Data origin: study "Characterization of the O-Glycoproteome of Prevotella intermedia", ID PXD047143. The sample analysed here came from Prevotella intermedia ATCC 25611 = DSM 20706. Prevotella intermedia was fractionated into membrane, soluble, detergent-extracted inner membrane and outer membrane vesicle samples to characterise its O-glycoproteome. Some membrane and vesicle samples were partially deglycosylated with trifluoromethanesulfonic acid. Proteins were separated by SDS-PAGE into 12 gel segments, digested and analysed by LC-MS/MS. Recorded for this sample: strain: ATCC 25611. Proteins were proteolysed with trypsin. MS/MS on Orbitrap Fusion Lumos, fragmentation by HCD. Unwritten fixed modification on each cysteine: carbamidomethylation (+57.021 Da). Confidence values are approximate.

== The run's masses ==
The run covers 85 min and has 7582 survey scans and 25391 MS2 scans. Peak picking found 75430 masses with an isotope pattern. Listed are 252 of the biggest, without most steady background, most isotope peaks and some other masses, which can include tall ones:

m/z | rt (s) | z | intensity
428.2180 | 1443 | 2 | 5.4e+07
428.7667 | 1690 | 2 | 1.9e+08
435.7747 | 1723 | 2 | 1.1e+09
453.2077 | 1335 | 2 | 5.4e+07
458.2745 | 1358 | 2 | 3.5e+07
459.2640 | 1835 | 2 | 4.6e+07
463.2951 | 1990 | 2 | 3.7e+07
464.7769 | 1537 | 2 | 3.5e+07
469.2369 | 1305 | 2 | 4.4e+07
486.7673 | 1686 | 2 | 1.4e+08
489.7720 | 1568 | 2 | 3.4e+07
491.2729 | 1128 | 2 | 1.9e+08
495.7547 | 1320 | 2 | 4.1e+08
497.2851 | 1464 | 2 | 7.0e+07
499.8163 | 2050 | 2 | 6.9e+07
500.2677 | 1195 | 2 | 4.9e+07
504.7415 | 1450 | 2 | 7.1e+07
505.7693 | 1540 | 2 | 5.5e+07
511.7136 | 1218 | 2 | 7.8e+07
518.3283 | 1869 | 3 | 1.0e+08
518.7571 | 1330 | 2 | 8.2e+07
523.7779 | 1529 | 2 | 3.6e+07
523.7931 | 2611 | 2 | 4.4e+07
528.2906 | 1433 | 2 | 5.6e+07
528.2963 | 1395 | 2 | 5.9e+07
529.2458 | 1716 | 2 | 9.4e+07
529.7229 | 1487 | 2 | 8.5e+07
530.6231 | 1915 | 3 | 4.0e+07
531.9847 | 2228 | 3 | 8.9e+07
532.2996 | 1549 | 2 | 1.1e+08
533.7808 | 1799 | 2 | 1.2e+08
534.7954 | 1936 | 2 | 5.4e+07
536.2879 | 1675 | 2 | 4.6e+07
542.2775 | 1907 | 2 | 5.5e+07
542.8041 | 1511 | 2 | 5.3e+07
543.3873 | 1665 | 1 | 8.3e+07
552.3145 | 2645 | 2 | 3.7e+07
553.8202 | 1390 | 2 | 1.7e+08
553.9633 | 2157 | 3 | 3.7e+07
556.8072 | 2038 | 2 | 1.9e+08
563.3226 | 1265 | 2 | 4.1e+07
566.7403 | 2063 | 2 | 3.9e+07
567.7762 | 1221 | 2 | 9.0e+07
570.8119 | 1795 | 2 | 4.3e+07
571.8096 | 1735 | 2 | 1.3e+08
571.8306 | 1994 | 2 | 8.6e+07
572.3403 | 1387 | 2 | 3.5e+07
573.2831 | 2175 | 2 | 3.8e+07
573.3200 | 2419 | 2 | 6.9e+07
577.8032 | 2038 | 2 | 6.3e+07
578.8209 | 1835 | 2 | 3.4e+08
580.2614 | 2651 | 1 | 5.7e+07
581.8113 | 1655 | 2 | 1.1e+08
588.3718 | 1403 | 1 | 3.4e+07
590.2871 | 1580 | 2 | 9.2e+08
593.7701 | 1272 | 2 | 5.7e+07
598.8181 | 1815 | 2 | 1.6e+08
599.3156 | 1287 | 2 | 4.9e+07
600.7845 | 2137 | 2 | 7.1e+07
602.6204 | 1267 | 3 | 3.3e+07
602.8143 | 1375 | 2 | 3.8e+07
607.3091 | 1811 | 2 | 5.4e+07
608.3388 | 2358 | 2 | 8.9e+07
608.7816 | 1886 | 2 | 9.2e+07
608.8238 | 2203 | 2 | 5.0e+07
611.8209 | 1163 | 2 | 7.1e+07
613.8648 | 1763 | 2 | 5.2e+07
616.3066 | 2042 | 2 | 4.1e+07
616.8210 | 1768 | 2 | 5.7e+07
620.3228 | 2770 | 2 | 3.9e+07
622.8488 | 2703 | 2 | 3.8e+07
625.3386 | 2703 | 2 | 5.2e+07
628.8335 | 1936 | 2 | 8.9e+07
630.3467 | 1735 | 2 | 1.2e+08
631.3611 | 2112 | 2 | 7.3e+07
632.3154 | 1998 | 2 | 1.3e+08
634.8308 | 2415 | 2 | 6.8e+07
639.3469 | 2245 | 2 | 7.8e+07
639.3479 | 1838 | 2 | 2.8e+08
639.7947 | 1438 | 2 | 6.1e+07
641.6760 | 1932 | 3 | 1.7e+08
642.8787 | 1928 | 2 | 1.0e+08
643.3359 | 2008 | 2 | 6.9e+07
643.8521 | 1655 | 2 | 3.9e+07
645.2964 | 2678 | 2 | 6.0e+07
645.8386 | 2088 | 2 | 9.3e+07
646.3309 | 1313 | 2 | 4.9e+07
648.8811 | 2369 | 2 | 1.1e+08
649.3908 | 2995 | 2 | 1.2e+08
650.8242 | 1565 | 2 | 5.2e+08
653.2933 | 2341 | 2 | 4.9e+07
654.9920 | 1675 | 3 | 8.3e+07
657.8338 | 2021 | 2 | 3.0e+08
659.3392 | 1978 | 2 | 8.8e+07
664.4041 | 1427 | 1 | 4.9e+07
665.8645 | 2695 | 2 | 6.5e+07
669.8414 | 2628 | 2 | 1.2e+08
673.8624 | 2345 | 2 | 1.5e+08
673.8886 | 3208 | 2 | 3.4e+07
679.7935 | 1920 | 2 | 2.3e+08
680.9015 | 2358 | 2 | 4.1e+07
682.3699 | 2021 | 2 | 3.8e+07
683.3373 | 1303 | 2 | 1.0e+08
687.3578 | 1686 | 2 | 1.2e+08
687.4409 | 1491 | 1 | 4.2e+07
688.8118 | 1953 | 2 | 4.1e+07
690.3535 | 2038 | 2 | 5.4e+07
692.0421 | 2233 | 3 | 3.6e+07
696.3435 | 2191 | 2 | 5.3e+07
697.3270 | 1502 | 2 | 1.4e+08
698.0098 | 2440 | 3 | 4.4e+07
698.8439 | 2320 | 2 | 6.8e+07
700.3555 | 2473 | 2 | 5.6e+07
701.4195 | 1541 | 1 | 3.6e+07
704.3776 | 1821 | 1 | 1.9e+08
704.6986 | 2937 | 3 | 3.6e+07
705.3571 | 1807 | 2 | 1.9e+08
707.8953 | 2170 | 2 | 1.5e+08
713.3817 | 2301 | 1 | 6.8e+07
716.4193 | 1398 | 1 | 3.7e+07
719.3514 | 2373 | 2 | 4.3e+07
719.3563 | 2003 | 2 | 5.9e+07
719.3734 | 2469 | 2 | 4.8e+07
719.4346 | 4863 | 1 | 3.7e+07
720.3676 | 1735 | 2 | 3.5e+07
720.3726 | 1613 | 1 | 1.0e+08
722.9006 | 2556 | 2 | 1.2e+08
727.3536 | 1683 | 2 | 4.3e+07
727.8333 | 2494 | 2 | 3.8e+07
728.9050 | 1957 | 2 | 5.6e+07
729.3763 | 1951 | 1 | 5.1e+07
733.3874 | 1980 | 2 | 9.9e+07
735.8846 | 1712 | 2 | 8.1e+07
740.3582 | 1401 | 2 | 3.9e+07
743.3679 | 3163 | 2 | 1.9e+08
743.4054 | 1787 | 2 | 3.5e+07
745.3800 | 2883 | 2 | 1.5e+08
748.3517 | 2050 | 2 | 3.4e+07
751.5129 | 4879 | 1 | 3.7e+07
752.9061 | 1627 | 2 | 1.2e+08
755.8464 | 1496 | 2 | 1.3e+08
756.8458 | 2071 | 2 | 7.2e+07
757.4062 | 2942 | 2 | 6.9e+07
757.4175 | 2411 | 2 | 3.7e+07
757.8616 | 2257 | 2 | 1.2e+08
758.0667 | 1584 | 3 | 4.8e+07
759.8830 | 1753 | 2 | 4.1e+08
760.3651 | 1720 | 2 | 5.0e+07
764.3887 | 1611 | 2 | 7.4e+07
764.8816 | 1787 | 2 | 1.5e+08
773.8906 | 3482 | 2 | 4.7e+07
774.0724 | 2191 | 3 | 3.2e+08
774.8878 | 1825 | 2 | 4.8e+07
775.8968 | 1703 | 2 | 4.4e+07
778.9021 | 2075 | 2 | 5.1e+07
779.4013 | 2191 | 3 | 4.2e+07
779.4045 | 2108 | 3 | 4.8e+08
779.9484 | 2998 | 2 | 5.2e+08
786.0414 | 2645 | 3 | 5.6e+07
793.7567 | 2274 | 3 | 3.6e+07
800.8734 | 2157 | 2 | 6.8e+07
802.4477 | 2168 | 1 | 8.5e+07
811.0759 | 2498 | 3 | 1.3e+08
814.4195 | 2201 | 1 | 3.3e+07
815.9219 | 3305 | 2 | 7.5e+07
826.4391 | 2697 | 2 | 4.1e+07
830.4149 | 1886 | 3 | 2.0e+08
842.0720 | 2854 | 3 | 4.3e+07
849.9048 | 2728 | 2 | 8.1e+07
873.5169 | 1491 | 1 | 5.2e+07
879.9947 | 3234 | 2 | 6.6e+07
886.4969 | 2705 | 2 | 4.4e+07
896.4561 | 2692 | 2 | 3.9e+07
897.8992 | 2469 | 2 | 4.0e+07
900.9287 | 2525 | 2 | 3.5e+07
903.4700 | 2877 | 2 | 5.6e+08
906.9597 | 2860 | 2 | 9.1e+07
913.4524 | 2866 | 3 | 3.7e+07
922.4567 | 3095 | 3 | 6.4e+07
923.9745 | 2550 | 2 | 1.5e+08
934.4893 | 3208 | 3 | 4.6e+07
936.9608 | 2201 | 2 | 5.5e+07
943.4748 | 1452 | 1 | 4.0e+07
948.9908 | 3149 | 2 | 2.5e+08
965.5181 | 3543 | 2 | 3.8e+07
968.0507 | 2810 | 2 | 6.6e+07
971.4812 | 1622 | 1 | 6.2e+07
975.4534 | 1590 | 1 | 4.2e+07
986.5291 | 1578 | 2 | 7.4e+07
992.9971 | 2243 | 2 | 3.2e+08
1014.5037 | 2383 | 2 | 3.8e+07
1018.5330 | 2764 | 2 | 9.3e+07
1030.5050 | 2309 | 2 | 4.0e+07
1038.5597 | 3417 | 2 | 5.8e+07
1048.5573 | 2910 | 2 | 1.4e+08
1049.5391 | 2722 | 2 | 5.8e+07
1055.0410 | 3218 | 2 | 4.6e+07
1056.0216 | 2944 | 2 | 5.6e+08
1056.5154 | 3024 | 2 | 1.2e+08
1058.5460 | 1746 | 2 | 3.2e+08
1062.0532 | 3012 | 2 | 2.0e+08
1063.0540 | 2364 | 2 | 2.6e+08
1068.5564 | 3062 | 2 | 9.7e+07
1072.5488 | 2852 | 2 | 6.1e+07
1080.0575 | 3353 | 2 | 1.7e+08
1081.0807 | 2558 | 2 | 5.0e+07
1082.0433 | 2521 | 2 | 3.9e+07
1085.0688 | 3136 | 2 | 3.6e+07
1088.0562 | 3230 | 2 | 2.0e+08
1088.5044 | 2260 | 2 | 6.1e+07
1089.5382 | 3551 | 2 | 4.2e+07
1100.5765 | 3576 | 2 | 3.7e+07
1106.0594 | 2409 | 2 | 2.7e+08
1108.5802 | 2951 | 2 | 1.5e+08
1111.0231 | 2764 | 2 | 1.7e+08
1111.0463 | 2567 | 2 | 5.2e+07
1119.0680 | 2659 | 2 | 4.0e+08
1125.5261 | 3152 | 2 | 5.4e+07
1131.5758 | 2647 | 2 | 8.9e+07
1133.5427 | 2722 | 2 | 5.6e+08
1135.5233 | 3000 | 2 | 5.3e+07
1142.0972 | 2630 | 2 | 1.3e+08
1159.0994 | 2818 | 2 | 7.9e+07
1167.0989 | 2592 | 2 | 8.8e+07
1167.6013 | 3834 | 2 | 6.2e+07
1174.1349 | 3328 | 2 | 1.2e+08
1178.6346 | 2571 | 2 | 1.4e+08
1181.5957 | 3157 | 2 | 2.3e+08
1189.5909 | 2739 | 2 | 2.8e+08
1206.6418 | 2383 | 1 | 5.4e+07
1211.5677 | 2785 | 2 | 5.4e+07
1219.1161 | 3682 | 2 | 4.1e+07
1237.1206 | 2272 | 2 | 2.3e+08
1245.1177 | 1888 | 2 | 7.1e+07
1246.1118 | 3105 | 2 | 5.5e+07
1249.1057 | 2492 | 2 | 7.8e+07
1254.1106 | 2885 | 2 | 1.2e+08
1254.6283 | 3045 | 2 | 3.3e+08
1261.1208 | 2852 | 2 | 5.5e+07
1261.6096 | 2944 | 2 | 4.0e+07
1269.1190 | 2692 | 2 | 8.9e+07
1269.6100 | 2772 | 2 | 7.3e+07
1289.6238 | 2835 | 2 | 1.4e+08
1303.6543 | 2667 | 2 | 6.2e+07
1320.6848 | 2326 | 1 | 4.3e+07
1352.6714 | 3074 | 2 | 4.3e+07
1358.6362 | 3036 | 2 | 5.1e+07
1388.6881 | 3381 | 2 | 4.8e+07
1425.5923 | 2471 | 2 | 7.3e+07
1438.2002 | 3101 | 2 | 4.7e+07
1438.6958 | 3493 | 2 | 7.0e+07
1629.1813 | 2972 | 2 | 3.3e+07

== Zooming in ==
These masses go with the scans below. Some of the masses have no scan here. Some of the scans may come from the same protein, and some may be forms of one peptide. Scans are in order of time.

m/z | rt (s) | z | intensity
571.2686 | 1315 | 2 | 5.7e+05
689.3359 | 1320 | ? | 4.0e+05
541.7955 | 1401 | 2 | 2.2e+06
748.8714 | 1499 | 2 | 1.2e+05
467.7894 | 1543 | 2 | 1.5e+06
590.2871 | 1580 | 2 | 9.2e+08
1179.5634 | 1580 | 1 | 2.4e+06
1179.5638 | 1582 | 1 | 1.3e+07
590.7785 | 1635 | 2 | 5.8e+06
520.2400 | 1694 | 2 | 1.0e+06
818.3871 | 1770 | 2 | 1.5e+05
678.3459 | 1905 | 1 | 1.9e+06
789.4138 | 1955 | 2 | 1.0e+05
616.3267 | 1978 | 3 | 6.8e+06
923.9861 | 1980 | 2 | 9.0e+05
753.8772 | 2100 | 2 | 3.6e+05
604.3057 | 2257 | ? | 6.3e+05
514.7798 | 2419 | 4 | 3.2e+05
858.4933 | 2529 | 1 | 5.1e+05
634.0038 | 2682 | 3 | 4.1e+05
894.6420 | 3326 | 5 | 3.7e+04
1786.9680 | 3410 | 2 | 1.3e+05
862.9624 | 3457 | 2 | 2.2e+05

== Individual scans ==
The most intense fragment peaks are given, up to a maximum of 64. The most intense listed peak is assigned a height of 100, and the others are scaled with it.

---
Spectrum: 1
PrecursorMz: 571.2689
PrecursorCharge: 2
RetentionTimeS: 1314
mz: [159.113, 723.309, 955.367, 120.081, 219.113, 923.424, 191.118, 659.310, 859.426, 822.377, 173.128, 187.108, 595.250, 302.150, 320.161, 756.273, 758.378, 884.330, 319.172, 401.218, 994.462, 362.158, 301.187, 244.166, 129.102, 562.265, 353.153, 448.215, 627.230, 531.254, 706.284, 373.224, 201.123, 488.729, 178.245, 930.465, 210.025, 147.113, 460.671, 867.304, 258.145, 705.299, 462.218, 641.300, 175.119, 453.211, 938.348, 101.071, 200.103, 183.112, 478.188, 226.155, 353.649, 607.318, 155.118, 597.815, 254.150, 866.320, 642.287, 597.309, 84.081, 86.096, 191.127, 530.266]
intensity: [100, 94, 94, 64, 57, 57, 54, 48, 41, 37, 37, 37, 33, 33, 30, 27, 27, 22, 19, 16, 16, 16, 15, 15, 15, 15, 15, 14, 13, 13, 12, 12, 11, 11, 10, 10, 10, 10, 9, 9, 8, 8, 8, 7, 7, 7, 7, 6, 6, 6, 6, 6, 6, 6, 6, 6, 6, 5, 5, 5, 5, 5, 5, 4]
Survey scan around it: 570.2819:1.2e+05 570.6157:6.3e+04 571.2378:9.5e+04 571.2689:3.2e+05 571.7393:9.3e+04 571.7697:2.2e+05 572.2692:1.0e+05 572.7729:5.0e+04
Matched peaks:
- 175.119: y1 +R
- 319.172: y3 +GS
- 448.215: y4 +E
- 595.250: y5 +M[+15.9949]
- 723.309: y6 +Q
- 362.158: y6++
- 822.377: y7 +V
- 923.424: y8 +T
- 462.218: y8++
- 994.462: y9 +A
- 219.113: b2 +FA
- 320.161: b3 +T
- 531.254: y5-CH4SO
- 659.310: y6-CH4SO
- 705.299: y6-H2O
- 706.284: y6-NH3
- 353.153: y6-H2O++
- 353.649: y6-NH3++
- 758.378: y7-CH4SO
- 859.426: y8-CH4SO
- 453.211: y8-H2O++
- 930.465: y9-CH4SO
- 488.729: y9-H2O++
- 302.150: b3-H2O
- 401.218: b4-H2O
- 530.266: b5-NH3
- 191.118: a2
- 562.265: precursor-H2O++
- 173.128: TV-CO internal
- 183.112: TV-H2O internal
- 201.123: TV internal
- 101.071: immonium Q
- 120.081: immonium F
Proposed peptides:
1. FATVQM[+15.9949]EGSR (prob. 0.99)

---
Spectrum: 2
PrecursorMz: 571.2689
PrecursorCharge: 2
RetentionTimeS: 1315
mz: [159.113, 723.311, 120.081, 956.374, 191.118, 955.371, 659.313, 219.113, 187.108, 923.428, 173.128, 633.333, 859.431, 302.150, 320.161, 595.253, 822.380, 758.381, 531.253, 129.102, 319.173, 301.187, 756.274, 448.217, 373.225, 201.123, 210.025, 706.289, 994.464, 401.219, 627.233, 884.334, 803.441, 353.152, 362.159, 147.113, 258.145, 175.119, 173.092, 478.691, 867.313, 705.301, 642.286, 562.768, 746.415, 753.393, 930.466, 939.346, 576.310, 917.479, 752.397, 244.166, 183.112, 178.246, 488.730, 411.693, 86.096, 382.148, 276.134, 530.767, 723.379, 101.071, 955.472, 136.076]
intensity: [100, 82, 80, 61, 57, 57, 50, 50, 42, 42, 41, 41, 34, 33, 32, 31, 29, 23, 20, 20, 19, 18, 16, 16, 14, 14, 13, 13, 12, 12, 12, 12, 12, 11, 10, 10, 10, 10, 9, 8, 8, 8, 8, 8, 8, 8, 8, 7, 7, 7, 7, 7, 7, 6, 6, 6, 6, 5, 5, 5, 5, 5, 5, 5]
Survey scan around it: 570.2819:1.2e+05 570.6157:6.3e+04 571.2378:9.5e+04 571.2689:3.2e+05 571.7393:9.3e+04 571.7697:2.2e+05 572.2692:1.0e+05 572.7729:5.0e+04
The same precursor as scan 1 and at about the same time. Shared peaks include scan 1's y3, y4, y5, y6, y6++, y7, y8 and y9.
Matched peaks:
- 175.119: y1 +R
- 319.173: y3 +GS
- 448.217: y4 +E
- 595.253: y5 +M[+15.9949]
- 723.311: y6 +Q
- 362.159: y6++
- 822.380: y7 +V
- 411.693: y7++
- 923.428: y8 +T
- 994.464: y9 +A
- 219.113: b2 +FA
- 320.161: b3 +T
- 531.253: y5-CH4SO
- 659.313: y6-CH4SO
- 705.301: y6-H2O
- 706.289: y6-NH3
- 353.152: y6-H2O++
- 758.381: y7-CH4SO
- 859.431: y8-CH4SO
- 930.466: y9-CH4SO
- 488.730: y9-H2O++
- 302.150: b3-H2O
- 401.219: b4-H2O
- 191.118: a2
- 173.092: AT internal
- 173.128: TV-CO internal
- 183.112: TV-H2O internal
- 201.123: TV internal
- 101.071: immonium Q
- 120.081: immonium F
Proposed peptides:
1. FATVQM[+15.9949]EGSR (prob. 0.99)

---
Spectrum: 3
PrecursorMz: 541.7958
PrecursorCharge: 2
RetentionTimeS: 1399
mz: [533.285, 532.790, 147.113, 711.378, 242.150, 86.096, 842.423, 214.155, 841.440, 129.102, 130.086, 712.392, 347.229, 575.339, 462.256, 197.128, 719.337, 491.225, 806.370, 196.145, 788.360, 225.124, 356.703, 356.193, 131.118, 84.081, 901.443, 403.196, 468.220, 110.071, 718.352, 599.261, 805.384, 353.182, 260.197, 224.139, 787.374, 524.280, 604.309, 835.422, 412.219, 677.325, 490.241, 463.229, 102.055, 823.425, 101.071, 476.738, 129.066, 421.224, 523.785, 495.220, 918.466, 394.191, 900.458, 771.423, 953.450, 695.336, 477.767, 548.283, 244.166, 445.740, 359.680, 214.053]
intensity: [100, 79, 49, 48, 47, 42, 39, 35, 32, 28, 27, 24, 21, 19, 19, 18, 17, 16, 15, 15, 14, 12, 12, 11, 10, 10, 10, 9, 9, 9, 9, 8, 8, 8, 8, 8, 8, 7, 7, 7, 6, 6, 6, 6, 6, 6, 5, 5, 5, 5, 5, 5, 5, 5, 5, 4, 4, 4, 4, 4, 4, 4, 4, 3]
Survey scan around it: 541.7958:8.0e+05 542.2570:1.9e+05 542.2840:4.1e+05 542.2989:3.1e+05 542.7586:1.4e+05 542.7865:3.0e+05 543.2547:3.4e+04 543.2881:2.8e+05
Matched peaks:
- 147.113: y1 +K
- 260.197: y2 +I
- 347.229: y3 +S
- 462.256: y4 +D
- 575.339: y5 +I
- 712.392: y6 +H
- 356.703: y6++
- 841.440: y7 +E
- 421.224: y7++
- 477.767: y8++ +I
- 242.150: b2 +QI
- 129.102: y1-H2O
- 130.086: y1-NH3
- 823.425: y7-H2O
- 412.219: y7-H2O++
- 224.139: b2-H2O
- 225.124: b2-NH3
- 353.182: b3-H2O
- 490.241: b4-H2O
- 491.225: b4-NH3
- 604.309: b5-NH3
- 718.352: b6-H2O
- 719.337: b6-NH3
- 359.680: b6-H2O++
- 805.384: b7-H2O
- 806.370: b7-NH3
- 403.196: b7-H2O++
- 918.466: b8-H2O
- 101.071: a1
- 214.155: a2
- 532.790: precursor-H2O++
- 533.285: precursor-NH3++
- 495.220: EHID internal
- 84.081: immonium K-NH3
- 86.096: immonium L/I
- 102.055: immonium E
- 110.071: immonium H
Proposed peptides:
1. QIEHIDSIK (prob. 0.99)

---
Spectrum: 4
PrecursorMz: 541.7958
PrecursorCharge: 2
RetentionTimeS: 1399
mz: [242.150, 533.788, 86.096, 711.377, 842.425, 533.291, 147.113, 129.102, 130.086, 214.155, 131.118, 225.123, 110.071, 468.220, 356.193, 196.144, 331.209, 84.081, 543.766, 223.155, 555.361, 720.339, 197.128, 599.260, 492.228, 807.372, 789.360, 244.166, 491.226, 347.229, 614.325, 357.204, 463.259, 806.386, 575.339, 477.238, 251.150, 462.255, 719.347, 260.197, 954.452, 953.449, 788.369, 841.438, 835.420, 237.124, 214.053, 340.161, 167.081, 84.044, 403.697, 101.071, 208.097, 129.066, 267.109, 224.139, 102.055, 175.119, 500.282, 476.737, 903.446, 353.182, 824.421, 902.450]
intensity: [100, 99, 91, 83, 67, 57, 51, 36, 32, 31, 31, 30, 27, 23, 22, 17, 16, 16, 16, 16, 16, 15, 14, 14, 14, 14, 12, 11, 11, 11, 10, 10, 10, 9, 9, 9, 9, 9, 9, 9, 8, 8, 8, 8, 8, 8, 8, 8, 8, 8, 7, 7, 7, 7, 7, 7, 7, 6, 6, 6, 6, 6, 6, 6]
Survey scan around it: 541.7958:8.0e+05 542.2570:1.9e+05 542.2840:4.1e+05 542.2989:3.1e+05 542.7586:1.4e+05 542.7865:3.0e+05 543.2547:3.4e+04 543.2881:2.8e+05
The same precursor as scan 3 and at about the same time. The peaks in common include scan 3's b2, y1, y2, y3, y4, y5 and y7.
Matched peaks:
- 147.113: y1 +K
- 260.197: y2 +I
- 347.229: y3 +S
- 462.255: y4 +D
- 575.339: y5 +I
- 841.438: y7 +EH
- 242.150: b2 +QI
- 129.102: y1-H2O
- 130.086: y1-NH3
- 824.421: y7-NH3
- 224.139: b2-H2O
- 225.123: b2-NH3
- 353.182: b3-H2O
- 491.226: b4-NH3
- 101.071: a1
- 214.155: a2
- 223.155: HI-CO internal
- 251.150: HI internal
- 267.109: EH internal
- 84.044: immonium E-H2O
- 84.081: immonium K-NH3
- 86.096: immonium L/I
- 102.055: immonium E
- 110.071: immonium H
Proposed peptides:
1. QIEHIDSIK (prob. 0.99)

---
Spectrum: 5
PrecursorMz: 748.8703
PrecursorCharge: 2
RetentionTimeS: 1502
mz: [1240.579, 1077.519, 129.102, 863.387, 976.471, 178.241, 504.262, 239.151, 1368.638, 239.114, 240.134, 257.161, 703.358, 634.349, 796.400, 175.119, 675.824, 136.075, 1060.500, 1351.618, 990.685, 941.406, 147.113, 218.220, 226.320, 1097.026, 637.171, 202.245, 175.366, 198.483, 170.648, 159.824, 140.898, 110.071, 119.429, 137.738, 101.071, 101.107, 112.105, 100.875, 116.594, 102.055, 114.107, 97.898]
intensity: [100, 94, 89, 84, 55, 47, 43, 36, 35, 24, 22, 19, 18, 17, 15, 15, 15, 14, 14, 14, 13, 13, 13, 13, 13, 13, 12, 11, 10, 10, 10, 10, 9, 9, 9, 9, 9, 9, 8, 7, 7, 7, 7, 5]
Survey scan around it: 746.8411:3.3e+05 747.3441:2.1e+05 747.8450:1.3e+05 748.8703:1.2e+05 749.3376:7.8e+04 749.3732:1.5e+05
Matched peaks:
- 175.119: y1 +R
- 504.262: y4 +PMT
- 703.358: y6 +AQ
- 863.387: y7 +C
- 976.471: y8 +I
- 1077.519: y9 +T
- 1240.579: y10 +Y
- 1368.638: y11 +Q
- 257.161: b2 +KQ
- 634.349: b5 +YTI
- 1060.500: y9-NH3
- 1351.618: y11-NH3
- 675.824: y11-H2O++
- 239.151: b2-H2O
- 240.134: b2-NH3
- 101.107: a1
- 101.071: immonium Q
- 136.075: immonium Y
Proposed peptides:
1. KQYTICAQPMTR (prob. 0.99)

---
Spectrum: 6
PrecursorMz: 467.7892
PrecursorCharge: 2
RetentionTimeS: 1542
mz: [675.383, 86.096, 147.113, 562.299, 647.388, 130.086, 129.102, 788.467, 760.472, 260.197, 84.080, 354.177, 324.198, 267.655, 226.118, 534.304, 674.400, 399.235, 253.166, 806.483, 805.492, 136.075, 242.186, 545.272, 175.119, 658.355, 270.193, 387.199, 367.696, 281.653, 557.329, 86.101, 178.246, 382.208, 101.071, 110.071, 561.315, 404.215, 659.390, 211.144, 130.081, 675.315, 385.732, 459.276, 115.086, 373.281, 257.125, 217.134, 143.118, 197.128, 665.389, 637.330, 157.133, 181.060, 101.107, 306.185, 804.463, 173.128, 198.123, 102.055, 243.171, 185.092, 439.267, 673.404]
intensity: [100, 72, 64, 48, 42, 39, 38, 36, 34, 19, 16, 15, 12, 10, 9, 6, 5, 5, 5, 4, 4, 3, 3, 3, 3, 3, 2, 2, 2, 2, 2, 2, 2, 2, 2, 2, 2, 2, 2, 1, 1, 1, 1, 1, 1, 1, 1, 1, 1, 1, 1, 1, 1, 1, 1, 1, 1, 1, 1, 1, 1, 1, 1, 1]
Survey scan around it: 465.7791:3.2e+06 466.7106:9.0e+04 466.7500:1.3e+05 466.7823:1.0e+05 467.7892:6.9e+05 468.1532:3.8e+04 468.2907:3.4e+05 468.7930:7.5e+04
Matched peaks:
- 147.113: y1 +K
- 260.197: y2 +I
- 373.281: y3 +I
- 665.389: y5 +EY
- 270.193: b2 +LR
- 399.235: b3 +E
- 562.299: b4 +Y
- 281.653: b4++
- 675.383: b5 +I
- 788.467: b6 +I
- 129.102: y1-H2O
- 130.086: y1-NH3
- 242.186: y2-H2O
- 243.171: y2-NH3
- 804.463: y6-NH3
- 253.166: b2-NH3
- 382.208: b3-NH3
- 545.272: b4-NH3
- 658.355: b5-NH3
- 385.732: b6-H2O++
- 534.304: a4
- 647.388: a5
- 760.472: a6
- 459.276: precursor-NH3++
- 84.080: immonium K-NH3
- 86.096: immonium L/I
- 101.107: immonium K
- 102.055: immonium E
- 136.075: immonium Y
Proposed peptides:
1. LREYIIK (prob. 0.99)

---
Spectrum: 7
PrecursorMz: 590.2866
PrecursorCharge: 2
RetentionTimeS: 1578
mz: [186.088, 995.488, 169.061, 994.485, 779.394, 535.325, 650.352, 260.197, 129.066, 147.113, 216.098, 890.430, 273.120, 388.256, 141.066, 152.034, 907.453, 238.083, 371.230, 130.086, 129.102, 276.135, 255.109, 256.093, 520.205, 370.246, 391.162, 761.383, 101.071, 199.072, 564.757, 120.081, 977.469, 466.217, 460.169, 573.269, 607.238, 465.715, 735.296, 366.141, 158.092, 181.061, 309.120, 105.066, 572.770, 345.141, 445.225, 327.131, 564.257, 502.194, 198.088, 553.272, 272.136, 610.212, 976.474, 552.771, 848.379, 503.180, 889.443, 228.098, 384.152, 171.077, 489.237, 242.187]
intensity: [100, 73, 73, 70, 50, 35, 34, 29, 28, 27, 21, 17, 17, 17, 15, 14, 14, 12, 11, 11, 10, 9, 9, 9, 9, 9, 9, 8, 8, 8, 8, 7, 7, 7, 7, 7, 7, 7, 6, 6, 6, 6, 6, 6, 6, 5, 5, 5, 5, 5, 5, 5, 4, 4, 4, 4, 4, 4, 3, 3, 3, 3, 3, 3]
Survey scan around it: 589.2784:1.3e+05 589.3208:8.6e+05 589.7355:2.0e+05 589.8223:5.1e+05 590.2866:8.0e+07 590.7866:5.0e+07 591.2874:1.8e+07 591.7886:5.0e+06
Matched peaks:
- 147.113: y1 +K
- 260.197: y2 +L
- 388.256: y3 +Q
- 535.325: y4 +F
- 650.352: y5 +D
- 779.394: y6 +E
- 907.453: y7 +Q
- 994.485: y8 +S
- 186.088: b2 +GQ
- 273.120: b3 +S
- 129.102: y1-H2O
- 130.086: y1-NH3
- 242.187: y2-H2O
- 370.246: y3-H2O
- 371.230: y3-NH3
- 761.383: y6-H2O
- 889.443: y7-H2O
- 890.430: y7-NH3
- 445.225: y7-H2O++
- 976.474: y8-H2O
- 489.237: y8-NH3++
- 552.771: y9-H2O++
- 169.061: b2-NH3
- 255.109: b3-H2O
- 256.093: b3-NH3
- 384.152: b4-NH3
- 158.092: a2
- 198.088: QS-H2O internal
- 216.098: QS internal
- 276.135: FQ internal
- 327.131: SQE-H2O internal
- 345.141: SQE internal
- 391.162: DFQ internal
- 460.169: SQED internal
- 520.205: QEDF internal
- 101.071: immonium Q
- 120.081: immonium F
- 553.272: y9-H2O++ iso1
- 995.488: y8 iso1
Proposed peptides:
1. GQSQEDFQLK (prob. 0.99)

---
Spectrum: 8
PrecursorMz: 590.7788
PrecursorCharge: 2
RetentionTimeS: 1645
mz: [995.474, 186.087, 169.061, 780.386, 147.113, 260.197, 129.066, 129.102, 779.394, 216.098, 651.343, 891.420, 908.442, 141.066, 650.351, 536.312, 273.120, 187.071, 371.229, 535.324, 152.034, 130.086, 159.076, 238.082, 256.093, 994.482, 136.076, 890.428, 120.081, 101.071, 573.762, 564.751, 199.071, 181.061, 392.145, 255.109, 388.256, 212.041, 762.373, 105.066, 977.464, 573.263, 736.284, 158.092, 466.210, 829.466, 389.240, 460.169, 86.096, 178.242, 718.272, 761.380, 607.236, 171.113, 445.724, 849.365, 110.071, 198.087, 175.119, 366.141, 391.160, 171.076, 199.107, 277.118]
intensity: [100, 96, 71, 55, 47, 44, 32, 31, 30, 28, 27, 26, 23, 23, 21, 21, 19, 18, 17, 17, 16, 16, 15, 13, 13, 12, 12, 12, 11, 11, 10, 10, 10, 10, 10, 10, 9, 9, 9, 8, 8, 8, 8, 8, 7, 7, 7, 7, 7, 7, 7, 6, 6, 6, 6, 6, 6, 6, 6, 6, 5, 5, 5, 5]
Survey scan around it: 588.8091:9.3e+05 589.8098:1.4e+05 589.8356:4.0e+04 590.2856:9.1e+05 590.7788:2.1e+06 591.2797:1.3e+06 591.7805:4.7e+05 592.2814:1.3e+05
Compared with scan 7, the neutral mass is about 0.98 Da heavier. Shared peaks include scan 7's b2, b3, y1, y2, y3, y4, y5 and y6. Moved by the same mass: scan 7's y7 to 908.442, y8 to 995.474.
Matched peaks:
- 147.113: y1 +K
- 260.197: y2 +L
- 388.256: y3 +Q
- 535.324: y4 +F
- 650.351: y5 +D
- 779.394: y6 +E
- 908.442: y7 +Q[+0.9840]
- 995.474: y8 +S
- 186.087: b2 +GQ
- 273.120: b3 +S
- 129.102: y1-H2O
- 130.086: y1-NH3
- 371.229: y3-NH3
- 761.380: y6-H2O
- 762.373: y6-NH3
- 890.428: y7-H2O
- 977.464: y8-H2O
- 169.061: b2-NH3
- 255.109: b3-H2O
- 256.093: b3-NH3
- 158.092: a2
- 198.087: QS-H2O internal
- 216.098: QS internal
- 391.160: DFQ internal
- 392.145: EDF internal
- 86.096: immonium L/I
- 101.071: immonium Q
- 120.081: immonium F
Proposed peptides:
1. GQSQ[+0.9840]EDFQLK (prob. 0.55)
2. GQSQEDFQ[+0.9840]LK (prob. 0.40)
Too few site-determining ions to place the modification firmly.

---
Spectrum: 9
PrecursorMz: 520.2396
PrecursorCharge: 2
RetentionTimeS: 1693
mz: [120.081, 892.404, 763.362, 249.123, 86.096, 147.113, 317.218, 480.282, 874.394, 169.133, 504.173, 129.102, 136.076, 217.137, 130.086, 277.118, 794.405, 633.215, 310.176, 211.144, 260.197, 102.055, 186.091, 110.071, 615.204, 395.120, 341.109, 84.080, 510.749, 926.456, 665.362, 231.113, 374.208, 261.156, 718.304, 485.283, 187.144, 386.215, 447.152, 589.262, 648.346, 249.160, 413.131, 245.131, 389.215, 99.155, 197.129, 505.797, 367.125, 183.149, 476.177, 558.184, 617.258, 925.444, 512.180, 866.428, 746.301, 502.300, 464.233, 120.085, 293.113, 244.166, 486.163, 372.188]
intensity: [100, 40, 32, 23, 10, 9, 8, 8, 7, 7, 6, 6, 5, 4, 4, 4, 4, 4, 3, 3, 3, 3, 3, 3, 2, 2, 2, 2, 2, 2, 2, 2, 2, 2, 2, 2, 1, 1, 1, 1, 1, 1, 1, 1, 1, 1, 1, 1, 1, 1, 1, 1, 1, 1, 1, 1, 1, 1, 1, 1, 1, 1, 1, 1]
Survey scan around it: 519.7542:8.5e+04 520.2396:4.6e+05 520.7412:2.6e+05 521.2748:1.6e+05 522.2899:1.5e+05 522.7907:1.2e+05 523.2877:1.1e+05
Matched peaks:
- 147.113: y1 +K
- 260.197: y2 +I
- 317.218: y3 +G
- 480.282: y4 +Y
- 763.362: y7 +DGE[-18.0106]
- 892.404: y8 +E
- 277.118: b2 +FE
- 129.102: y1-H2O
- 130.086: y1-NH3
- 874.394: y8-H2O
- 249.123: a2
- 413.131: EDGE[-18.0106] internal
- 447.152: DGE[-18.0106]Y internal
- 84.080: immonium K-NH3
- 86.096: immonium L/I
- 102.055: immonium E
- 120.081: immonium F
- 136.076: immonium Y
Proposed peptides:
1. FEDGE[-18.0106]YGIK (prob. 0.45)
2. FED[-18.0106]GEYGIK (prob. 0.40)
Too few site-determining ions to place the modification firmly.

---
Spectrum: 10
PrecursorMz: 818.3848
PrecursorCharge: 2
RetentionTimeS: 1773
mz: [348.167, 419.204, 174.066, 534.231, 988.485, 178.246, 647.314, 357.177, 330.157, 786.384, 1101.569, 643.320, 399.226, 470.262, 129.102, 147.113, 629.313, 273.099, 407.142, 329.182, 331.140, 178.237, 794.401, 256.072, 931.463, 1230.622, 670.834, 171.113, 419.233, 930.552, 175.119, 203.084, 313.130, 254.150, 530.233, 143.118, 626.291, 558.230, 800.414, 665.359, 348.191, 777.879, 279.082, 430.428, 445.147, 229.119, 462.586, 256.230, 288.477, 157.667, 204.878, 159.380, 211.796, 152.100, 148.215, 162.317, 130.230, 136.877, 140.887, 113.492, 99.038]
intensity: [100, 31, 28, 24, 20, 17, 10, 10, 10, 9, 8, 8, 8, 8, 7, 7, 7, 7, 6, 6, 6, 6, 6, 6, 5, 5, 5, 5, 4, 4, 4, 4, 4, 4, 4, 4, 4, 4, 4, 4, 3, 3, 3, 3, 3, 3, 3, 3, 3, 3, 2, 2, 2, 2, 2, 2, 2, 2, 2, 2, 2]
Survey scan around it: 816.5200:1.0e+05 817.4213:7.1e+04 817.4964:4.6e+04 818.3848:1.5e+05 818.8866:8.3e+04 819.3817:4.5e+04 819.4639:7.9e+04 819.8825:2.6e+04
Matched peaks: nothing assigned
Proposed peptides: unknown

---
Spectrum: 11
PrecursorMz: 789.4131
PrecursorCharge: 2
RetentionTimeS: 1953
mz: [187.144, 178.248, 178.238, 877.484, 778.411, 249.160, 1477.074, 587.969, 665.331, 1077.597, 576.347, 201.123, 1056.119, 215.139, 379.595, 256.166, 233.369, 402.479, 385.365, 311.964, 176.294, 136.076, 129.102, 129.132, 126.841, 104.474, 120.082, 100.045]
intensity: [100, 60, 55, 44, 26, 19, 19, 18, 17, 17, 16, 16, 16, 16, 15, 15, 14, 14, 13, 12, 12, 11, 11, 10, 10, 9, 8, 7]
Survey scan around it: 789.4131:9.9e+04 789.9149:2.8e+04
Matched peaks:
- 665.331: y6
- 778.411: y7 +L
- 877.484: y8 +V
- 1077.597: y10 +TV
- 215.139: b2 +TI
- 129.102: y1-H2O
- 187.144: a2
Proposed peptides:
1. TIDGNTVVLNGTVM[+15.9949]K (prob. 0.90)

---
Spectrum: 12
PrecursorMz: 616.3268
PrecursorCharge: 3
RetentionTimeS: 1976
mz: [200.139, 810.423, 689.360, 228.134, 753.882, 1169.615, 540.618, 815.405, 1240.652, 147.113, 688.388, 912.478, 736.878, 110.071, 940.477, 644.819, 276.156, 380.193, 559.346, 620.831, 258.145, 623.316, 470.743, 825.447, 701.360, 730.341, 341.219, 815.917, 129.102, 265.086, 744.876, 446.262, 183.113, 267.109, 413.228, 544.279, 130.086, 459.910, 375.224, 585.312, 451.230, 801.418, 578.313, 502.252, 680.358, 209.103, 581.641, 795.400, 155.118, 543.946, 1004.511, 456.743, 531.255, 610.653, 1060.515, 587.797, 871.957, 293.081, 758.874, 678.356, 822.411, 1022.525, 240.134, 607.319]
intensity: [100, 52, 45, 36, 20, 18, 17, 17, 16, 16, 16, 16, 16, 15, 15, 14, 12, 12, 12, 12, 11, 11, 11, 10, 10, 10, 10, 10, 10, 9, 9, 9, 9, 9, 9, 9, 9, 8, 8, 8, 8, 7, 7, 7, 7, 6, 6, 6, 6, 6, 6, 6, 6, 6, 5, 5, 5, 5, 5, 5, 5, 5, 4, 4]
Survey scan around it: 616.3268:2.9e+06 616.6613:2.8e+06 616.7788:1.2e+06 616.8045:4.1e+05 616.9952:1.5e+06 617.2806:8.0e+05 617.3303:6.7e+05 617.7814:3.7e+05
Matched peaks:
- 147.113: y1 +K
- 276.156: y2 +E
- 375.224: y3 +V
- 446.262: y4 +A
- 559.346: y5 +L
- 688.388: y6 +E
- 825.447: y7 +H
- 413.228: y7++
- 912.478: y8 +S
- 456.743: y8++
- 1169.615: y11 +GSI
- 585.312: y11++
- 1240.652: y12 +A
- 620.831: y12++
- 689.360: y13++ +H
- 753.882: y14++ +E
- 810.423: y15++ +L
- 540.618: y15+++
- 578.313: y16+++ +I
- 228.134: b2 +NI
- 341.219: b3 +L
- 607.319: b5 +EH
- 678.356: b6 +A
- 822.411: b8 +GS
- 1022.525: b10 +IS
- 644.819: b12++ +HE
- 701.360: b13++ +L
- 736.878: b14++ +A
- 129.102: y1-H2O
- 130.086: y1-NH3
- 258.145: y2-H2O
- 680.358: y13-H2O++
- 744.876: y14-H2O++
- 801.418: y15-H2O++
- 1004.511: b10-H2O
- 200.139: a2
- 610.653: precursor-NH3+++
- 209.103: HA internal
- 267.109: EH internal
- 380.193: LEH internal
- 451.230: LEHA internal
- 110.071: immonium H
Proposed peptides:
1. NILEHAGSISHELAVEK (prob. 0.99)

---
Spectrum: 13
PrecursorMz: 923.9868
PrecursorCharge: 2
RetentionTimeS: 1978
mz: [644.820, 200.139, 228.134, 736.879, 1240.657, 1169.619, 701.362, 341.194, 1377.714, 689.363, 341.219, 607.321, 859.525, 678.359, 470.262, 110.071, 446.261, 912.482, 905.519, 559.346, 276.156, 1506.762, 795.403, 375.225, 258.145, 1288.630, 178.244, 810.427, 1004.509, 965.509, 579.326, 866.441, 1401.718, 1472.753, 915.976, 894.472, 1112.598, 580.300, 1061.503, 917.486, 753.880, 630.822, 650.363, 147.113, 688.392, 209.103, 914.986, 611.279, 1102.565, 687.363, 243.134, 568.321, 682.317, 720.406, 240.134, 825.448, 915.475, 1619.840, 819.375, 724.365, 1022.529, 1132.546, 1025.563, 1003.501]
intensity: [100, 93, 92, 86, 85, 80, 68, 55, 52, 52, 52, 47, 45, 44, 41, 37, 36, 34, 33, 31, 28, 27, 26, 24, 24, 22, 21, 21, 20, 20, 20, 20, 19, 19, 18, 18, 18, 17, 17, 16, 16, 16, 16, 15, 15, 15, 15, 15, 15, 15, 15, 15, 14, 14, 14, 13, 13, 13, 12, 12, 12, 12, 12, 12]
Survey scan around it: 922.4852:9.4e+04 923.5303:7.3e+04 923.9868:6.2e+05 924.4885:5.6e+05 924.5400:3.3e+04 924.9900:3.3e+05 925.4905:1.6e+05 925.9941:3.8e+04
Same neutral mass as scan 12, at another charge and at about the same time. Shared peaks include that scan's y6, y7, y8, y11, y12, y13++, y14++ and y15++.
Matched peaks:
- 147.113: y1 +K
- 276.156: y2 +E
- 375.225: y3 +V
- 446.261: y4 +A
- 559.346: y5 +L
- 688.392: y6 +E
- 825.448: y7 +H
- 912.482: y8 +S
- 1025.563: y9 +I
- 1112.598: y10 +S
- 1169.619: y11 +G
- 1240.657: y12 +A
- 1377.714: y13 +H
- 689.363: y13++
- 1506.762: y14 +E
- 753.880: y14++
- 1619.840: y15 +L
- 810.427: y15++
- 228.134: b2 +NI
- 341.219: b3 +L
- 470.262: b4 +E
- 607.321: b5 +H
- 678.359: b6 +A
- 1022.529: b10
- 580.300: b11++ +H
- 1288.630: b12 +E
- 644.820: b12++
- 1401.718: b13 +L
- 701.362: b13++
- 1472.753: b14 +A
- 736.879: b14++
- 258.145: y2-H2O
- 894.472: y8-H2O
- 917.486: b9-H2O
- 200.139: a2
- 579.326: a5
- 650.363: a6
- 914.986: precursor-H2O++
- 915.475: precursor-NH3++
- 209.103: HA internal
- 243.134: LE internal
- 110.071: immonium H
- 915.976: precursor-NH3++ iso1
Proposed peptides:
1. NILEHAGSISHELAVEK (prob. 0.99)

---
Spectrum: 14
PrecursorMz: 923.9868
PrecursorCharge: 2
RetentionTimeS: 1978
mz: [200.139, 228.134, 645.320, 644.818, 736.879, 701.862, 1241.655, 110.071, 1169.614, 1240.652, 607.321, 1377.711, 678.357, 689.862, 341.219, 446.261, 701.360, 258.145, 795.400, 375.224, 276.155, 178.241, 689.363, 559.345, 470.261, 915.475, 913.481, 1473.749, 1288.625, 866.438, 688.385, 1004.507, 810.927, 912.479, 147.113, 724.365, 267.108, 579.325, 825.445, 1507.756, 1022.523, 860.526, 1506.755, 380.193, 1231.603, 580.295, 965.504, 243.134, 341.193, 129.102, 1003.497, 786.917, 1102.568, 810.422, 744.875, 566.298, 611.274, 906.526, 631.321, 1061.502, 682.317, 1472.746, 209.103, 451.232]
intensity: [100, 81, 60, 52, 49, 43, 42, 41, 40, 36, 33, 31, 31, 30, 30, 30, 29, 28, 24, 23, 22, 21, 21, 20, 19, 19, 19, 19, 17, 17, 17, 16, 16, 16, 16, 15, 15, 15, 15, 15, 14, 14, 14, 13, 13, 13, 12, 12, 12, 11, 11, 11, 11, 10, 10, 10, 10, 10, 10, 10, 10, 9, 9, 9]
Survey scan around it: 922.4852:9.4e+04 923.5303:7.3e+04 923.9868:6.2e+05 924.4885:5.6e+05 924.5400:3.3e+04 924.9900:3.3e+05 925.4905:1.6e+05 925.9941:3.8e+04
The same precursor as scan 13 and at about the same time. The peaks in common include that scan's y7, y8, y11, y12, y13, y13++, y14 and y15++.
Matched peaks:
- 147.113: y1 +K
- 276.155: y2 +E
- 375.224: y3 +V
- 446.261: y4 +A
- 559.345: y5 +L
- 688.385: y6 +E
- 825.445: y7 +H
- 912.479: y8 +S
- 1169.614: y11 +GSI
- 1240.652: y12 +A
- 1377.711: y13 +H
- 689.363: y13++
- 1506.755: y14 +E
- 810.422: y15++ +L
- 228.134: b2 +NI
- 341.219: b3 +L
- 470.261: b4 +E
- 607.321: b5 +H
- 678.357: b6 +A
- 1022.523: b10
- 580.295: b11++ +H
- 1288.625: b12 +E
- 644.818: b12++
- 701.360: b13++ +L
- 1472.746: b14 +A
- 736.879: b14++
- 129.102: y1-H2O
- 258.145: y2-H2O
- 744.875: y14-H2O++
- 1004.507: b10-H2O
- 200.139: a2
- 579.325: a5
- 915.475: precursor-NH3++
- 209.103: HA internal
- 243.134: LE internal
- 267.108: EH internal
- 380.193: LEH internal
- 451.232: LEHA internal
- 110.071: immonium H
- 645.320: b12++ iso1
- 689.862: y13++ iso1
- 701.862: b13++ iso1
- 810.927: y15++ iso1
- 913.481: y8 iso1
- 1241.655: y12 iso1
- 1507.756: y14 iso1
Proposed peptides:
1. NILEHAGSISHELAVEK (prob. 0.99)

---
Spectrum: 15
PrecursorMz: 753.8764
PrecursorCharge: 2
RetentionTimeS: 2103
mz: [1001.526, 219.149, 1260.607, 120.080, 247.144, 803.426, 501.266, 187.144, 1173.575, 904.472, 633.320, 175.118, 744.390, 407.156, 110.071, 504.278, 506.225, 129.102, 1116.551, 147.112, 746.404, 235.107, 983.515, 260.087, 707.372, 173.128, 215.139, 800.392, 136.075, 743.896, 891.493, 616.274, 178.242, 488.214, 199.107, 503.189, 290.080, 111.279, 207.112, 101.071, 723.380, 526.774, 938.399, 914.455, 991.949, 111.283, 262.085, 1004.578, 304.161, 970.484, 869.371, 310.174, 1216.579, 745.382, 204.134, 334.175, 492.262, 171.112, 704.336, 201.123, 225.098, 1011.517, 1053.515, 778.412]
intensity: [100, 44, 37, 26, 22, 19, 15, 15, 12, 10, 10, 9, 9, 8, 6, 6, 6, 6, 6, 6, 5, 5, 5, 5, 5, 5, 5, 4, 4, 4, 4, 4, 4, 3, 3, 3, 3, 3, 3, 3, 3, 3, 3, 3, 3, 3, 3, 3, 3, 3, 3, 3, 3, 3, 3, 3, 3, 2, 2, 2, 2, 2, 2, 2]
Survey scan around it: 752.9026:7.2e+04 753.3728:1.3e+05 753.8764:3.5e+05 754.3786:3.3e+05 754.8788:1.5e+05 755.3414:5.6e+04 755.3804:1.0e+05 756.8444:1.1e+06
Matched peaks:
- 175.118: y1 +R
- 304.161: y2 +E
- 504.278: y4 +TV
- 633.320: y5 +E
- 746.404: y6 +I
- 803.426: y7 +G
- 904.472: y8 +T
- 1001.526: y9 +P
- 501.266: y9++
- 1116.551: y10 +D
- 1173.575: y11 +G
- 1260.607: y12 +S
- 247.144: b2 +VF
- 334.175: b3 +S
- 506.225: b5 +GD
- 983.515: y9-H2O
- 492.262: y9-H2O++
- 488.214: b5-H2O
- 219.149: a2
- 171.112: GI internal
- 173.128: TV-CO internal
- 199.107: PT internal
- 201.123: TV internal
- 207.112: FS-CO internal
- 235.107: FS internal
- 260.087: SGD internal
- 407.156: FSGD internal
- 120.080: immonium F
Proposed peptides:
1. VFSGDPTGIETVER (prob. 0.99)

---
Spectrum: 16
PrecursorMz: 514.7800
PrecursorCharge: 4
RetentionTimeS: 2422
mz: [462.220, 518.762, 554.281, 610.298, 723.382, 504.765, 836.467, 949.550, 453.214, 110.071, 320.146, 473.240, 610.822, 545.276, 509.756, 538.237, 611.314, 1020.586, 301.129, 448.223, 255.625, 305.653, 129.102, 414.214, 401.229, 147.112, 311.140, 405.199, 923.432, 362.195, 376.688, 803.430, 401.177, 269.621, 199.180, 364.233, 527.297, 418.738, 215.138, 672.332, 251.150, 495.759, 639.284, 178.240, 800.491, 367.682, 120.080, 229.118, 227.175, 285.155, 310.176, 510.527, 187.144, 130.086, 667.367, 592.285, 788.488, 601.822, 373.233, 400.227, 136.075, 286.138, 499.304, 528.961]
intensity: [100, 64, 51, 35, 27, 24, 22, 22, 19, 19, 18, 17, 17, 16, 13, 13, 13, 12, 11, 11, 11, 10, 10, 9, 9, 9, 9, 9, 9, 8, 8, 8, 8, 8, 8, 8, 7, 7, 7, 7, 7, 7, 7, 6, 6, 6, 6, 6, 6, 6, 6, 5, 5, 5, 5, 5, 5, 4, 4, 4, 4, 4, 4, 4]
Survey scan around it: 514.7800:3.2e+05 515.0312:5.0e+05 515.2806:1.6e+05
Matched peaks:
- 147.112: y1 +K
- 310.176: y2 +Y
- 473.240: y3 +Y
- 610.298: y4 +H
- 305.653: y4++
- 723.382: y5 +I
- 362.195: y5++
- 836.467: y6 +L
- 418.738: y6++
- 949.550: y7 +L
- 1020.586: y8 +A
- 401.177: b3 +RED
- 538.237: b4 +H
- 269.621: b4++
- 639.284: b5 +T
- 320.146: b5++
- 376.688: b6++ +L
- 405.199: b7++ +G
- 923.432: b8 +N
- 462.220: b8++
- 518.762: b9++ +I
- 554.281: b10++ +A
- 610.822: b11++ +L
- 667.367: b12++ +L
- 129.102: y1-H2O
- 130.086: y1-NH3
- 592.285: y4-H2O
- 311.140: b5-H2O++
- 367.682: b6-H2O++
- 453.214: b8-H2O++
- 509.756: b9-H2O++
- 545.276: b10-H2O++
- 601.822: b11-H2O++
- 510.527: precursor-NH3++++
- 187.144: TL-CO internal
- 199.180: LL-CO internal
- 215.138: TL internal
- 227.175: LL internal
- 251.150: IH internal
- 285.155: LGN internal
- 301.129: HY internal
- 364.233: LIH internal
- 414.214: IHY internal
- 527.297: LIHY internal
- 110.071: immonium H
- 136.075: immonium Y
Proposed peptides:
1. REDHTLGNIALLIHYYK (prob. 0.99)

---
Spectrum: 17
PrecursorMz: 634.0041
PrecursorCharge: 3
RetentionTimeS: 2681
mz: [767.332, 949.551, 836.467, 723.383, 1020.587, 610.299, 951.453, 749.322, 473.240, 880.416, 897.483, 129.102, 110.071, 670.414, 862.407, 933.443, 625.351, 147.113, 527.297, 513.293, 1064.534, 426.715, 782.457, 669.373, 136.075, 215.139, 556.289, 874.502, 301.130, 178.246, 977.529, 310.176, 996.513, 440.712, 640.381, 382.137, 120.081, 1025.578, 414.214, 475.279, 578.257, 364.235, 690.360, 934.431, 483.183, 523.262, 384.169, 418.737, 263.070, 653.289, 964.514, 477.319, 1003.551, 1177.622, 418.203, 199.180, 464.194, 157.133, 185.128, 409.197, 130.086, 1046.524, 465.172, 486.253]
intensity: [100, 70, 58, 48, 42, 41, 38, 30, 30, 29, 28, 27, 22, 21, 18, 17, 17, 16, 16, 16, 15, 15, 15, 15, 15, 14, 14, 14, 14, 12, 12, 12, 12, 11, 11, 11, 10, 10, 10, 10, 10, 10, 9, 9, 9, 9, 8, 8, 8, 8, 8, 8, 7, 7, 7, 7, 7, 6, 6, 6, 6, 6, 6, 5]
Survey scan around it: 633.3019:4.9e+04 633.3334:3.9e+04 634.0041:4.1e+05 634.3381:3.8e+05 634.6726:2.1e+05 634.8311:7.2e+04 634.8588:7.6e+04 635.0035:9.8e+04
Compared with scan 16, the neutral mass is about 156.10 Da lighter. Recurring here: scan 16's y2, y3, y4, y5, y6, y6++, y7 and y8. Moved by the same mass, divided by the ion's charge: that scan's b4 to 382.137 (b3 here), b5 to 483.183 (b4 here), b8 to 767.332 (b7 here), b8++ to 384.169 (b7++ here), b9++ to 440.712 (b8++ here).
Matched peaks:
- 147.113: y1 +K
- 310.176: y2 +Y
- 473.240: y3 +Y
- 610.299: y4 +H
- 723.383: y5 +I
- 836.467: y6 +L
- 418.737: y6++
- 949.551: y7 +L
- 475.279: y7++
- 1020.587: y8 +A
- 382.137: b3 +EDH
- 483.183: b4 +T
- 653.289: b6 +LG
- 767.332: b7 +N
- 384.169: b7++
- 880.416: b8 +I
- 440.712: b8++
- 951.453: b9 +A
- 1064.534: b10 +L
- 1177.622: b11 +L
- 129.102: y1-H2O
- 130.086: y1-NH3
- 465.172: b4-H2O
- 578.257: b5-H2O
- 749.322: b7-H2O
- 862.407: b8-H2O
- 933.443: b9-H2O
- 934.431: b9-NH3
- 1046.524: b10-H2O
- 157.133: IA-CO internal
- 185.128: IA internal
- 215.139: TL internal
- 301.130: HY internal
- 364.235: LIH internal
- 414.214: IHY internal
- 464.194: HYY internal
- 477.319: LLIH internal
- 527.297: LIHY internal
- 110.071: immonium H
- 136.075: immonium Y
Proposed peptides:
1. EDHTLGNIALLIHYYK (prob. 0.99)
Probably mixed in: EIKDIIAYFR/2 at m/z 634.36, with b4 486.253, y4 556.289, y5 669.373, y6 782.457, y7 897.483, y8 1025.578

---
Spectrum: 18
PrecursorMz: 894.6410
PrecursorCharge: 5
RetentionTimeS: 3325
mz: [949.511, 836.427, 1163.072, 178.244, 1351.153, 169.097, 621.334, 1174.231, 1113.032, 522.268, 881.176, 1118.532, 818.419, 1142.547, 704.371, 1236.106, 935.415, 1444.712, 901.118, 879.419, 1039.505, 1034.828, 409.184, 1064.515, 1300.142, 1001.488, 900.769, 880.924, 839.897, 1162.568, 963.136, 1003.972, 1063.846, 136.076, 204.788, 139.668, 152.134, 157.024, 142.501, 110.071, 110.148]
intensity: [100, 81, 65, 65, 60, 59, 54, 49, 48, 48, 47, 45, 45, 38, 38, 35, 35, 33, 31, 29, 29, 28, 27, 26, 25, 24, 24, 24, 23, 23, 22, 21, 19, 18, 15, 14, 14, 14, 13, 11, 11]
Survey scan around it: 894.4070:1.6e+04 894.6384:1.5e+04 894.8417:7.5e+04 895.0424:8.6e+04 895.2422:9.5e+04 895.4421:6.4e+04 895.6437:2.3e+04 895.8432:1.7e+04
Matched peaks:
- 935.415: y7
- 1003.972: y17++
- 1039.505: y18++ +A
- 1113.032: y19++ +F
- 1162.568: y20++ +V
- 1236.106: y21++ +F
- 1300.142: y22++ +Q
- 900.769: y23+++ +T
- 1034.828: y27+++
- 1063.846: y28+++ +S
- 1174.231: y31+++ +PAY
- 409.184: b4
- 522.268: b5 +I
- 621.334: b6 +V
- 836.427: b8 +TN
- 949.511: b9 +I
- 704.371: b7-H2O
- 818.419: b8-H2O
- 1064.515: b20-H2O++
- 169.097: PA internal
- 110.071: immonium H
- 136.076: immonium Y
Proposed peptides:
1. DHGVIVTNIPAYSTDSVTQFVFAHLLNVATHADHYACQTR (prob. 0.90)

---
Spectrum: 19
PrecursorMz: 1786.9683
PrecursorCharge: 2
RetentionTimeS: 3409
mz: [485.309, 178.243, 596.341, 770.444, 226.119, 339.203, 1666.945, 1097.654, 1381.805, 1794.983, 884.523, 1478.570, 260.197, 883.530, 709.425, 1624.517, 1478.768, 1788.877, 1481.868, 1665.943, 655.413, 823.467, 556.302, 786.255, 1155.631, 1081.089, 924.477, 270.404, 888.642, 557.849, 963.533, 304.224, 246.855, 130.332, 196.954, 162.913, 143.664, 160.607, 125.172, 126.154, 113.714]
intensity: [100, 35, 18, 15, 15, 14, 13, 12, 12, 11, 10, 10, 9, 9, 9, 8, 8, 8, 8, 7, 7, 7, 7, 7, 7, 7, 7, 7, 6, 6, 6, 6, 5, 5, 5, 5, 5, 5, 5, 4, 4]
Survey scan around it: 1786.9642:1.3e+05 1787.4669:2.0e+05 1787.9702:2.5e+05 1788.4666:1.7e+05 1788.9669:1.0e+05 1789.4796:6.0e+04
Matched peaks:
- 260.197: y2 +IK
- 485.309: y4 +PQ
- 655.413: y6 +AV
- 770.444: y7 +D
- 883.530: y8 +I
- 1097.654: y10 +TL
- 1381.805: y13 +GVQ
- 1665.943: y16 +GQV
- 596.341: b7-H2O
- 709.425: b8-H2O
- 226.119: PQ internal
- 339.203: PQI internal
- 1666.945: y16 iso1
Proposed peptides:
1. ILATGGTIAGVSASATSSAYGAGQVGVQTLIDAVPQIK (prob. 0.60)

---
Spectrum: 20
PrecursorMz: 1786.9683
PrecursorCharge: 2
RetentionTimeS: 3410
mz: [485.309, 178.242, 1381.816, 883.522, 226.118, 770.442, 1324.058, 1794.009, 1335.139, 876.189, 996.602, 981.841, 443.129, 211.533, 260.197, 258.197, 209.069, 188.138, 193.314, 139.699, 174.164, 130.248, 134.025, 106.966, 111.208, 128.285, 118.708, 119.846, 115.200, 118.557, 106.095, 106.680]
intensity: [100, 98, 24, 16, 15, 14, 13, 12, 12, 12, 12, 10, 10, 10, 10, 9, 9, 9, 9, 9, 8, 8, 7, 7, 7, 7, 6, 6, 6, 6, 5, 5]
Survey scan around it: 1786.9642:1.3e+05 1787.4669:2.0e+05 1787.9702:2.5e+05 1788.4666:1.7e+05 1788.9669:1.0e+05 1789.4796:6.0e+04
Matched peaks:
- 260.197: y2 +IK
- 485.309: y4 +PQ
- 770.442: y7 +DAV
- 883.522: y8 +I
- 996.602: y9 +L
- 1381.816: y13
- 1794.009: y18
Proposed peptides:
1. ILATGGTIAGVSASATSSAYGAGQVGVQTLIDAVPQIK (prob. 0.60)

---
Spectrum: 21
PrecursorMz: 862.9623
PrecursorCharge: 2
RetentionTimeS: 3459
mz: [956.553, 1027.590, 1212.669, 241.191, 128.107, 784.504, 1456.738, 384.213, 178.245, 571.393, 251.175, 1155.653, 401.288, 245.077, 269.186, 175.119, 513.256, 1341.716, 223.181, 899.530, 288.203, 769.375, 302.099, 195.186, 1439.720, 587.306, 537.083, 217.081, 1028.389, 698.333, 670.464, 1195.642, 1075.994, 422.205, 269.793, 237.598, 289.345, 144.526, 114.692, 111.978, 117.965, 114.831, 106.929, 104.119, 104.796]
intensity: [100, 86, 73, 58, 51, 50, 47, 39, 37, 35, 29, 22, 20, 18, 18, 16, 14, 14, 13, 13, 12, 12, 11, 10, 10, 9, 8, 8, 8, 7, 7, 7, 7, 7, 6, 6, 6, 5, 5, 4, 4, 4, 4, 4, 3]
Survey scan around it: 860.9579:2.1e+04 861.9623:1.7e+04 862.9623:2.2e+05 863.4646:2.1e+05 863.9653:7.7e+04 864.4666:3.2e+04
Matched peaks: nothing assigned
Proposed peptides: unknown

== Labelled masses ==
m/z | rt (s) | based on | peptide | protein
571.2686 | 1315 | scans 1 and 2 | FATVQM[+15.9949]EGSR | Cell filamentation protein Fic (A0A2D3N9C6)
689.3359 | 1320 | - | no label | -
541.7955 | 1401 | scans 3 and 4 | QIEHIDSIK | Cell filamentation protein Fic (A0A2D3N9C6)
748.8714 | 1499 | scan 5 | KQYTICAQPMTR | Uncharacterized protein (A0AAD1F6Y0)
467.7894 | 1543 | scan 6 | LREYIIK | Cell filamentation protein Fic (A0A2D3N9C6)
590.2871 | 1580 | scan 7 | GQSQEDFQLK | Lipocalin-like domain-containing protein (A0A2A6EC39)
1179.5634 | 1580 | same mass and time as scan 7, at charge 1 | GQSQEDFQLK | Lipocalin-like domain-containing protein (A0A2A6EC39)
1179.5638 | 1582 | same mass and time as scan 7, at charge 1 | GQSQEDFQLK | Lipocalin-like domain-containing protein (A0A2A6EC39)
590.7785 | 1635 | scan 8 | GQSQ[+0.9840]EDFQLK (site uncertain) | Lipocalin-like domain-containing protein (A0A2A6EC39)
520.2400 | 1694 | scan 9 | FEDGE[-18.0106]YGIK (site uncertain) | Lipocalin-like domain-containing protein (A0A2A6EC39)
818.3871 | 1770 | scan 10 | no label | -
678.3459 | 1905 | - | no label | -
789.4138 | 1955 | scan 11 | TIDGNTVVLNGTVM[+15.9949]K | Lipocalin-like domain-containing protein (A0A2A6EC39)
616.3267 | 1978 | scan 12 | NILEHAGSISHELAVEK | Cell filamentation protein Fic (A0A2D3N9C6)
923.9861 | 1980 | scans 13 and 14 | NILEHAGSISHELAVEK | Cell filamentation protein Fic (A0A2D3N9C6)
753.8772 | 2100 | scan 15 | VFSGDPTGIETVER | Lipocalin-like domain-containing protein (A0A2A6EC39)
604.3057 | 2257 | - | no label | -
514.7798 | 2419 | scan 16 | REDHTLGNIALLIHYYK | Thiamine diphosphokinase (A0A2D3L864)
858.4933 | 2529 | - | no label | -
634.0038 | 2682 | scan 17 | EDHTLGNIALLIHYYK | Thiamine diphosphokinase (A0A2D3L864)
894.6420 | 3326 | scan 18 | DHGVIVTNIPAYSTDSVTQFVFAHLLNVATHADHYACQTR | D-3-phosphoglycerate dehydrogenase (A0AAD1BKU0)
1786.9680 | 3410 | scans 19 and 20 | ILATGGTIAGVSASATSSAYGAGQVGVQTLIDAVPQIK (uncertain) | L-asparaginase 2 (A0A2G8IAQ5), if the peptide is right
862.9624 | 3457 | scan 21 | no label | -

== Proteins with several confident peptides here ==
- Scans 1, 2, 3, 4, 6, 12, 13 and 14: 4 peptides of Cell filamentation protein Fic (CTM50_02520, A0A2D3N9C6). These scans cover residues 70-79, 116-122, 284-300 and 314-322 of its 343 residues.
- Scans 7, 8, 9, 11 and 15: 4 peptides of Lipocalin-like domain-containing protein (CLI71_10670, A0A2A6EC39). These scans cover residues 129-137, 158-182 and 202-215 of its 262 residues.
- Scans 16 and 17: 2 peptides of Thiamine diphosphokinase (CTM62_08505, A0A2D3L864). These scans cover residues 112-128 of its 216 residues.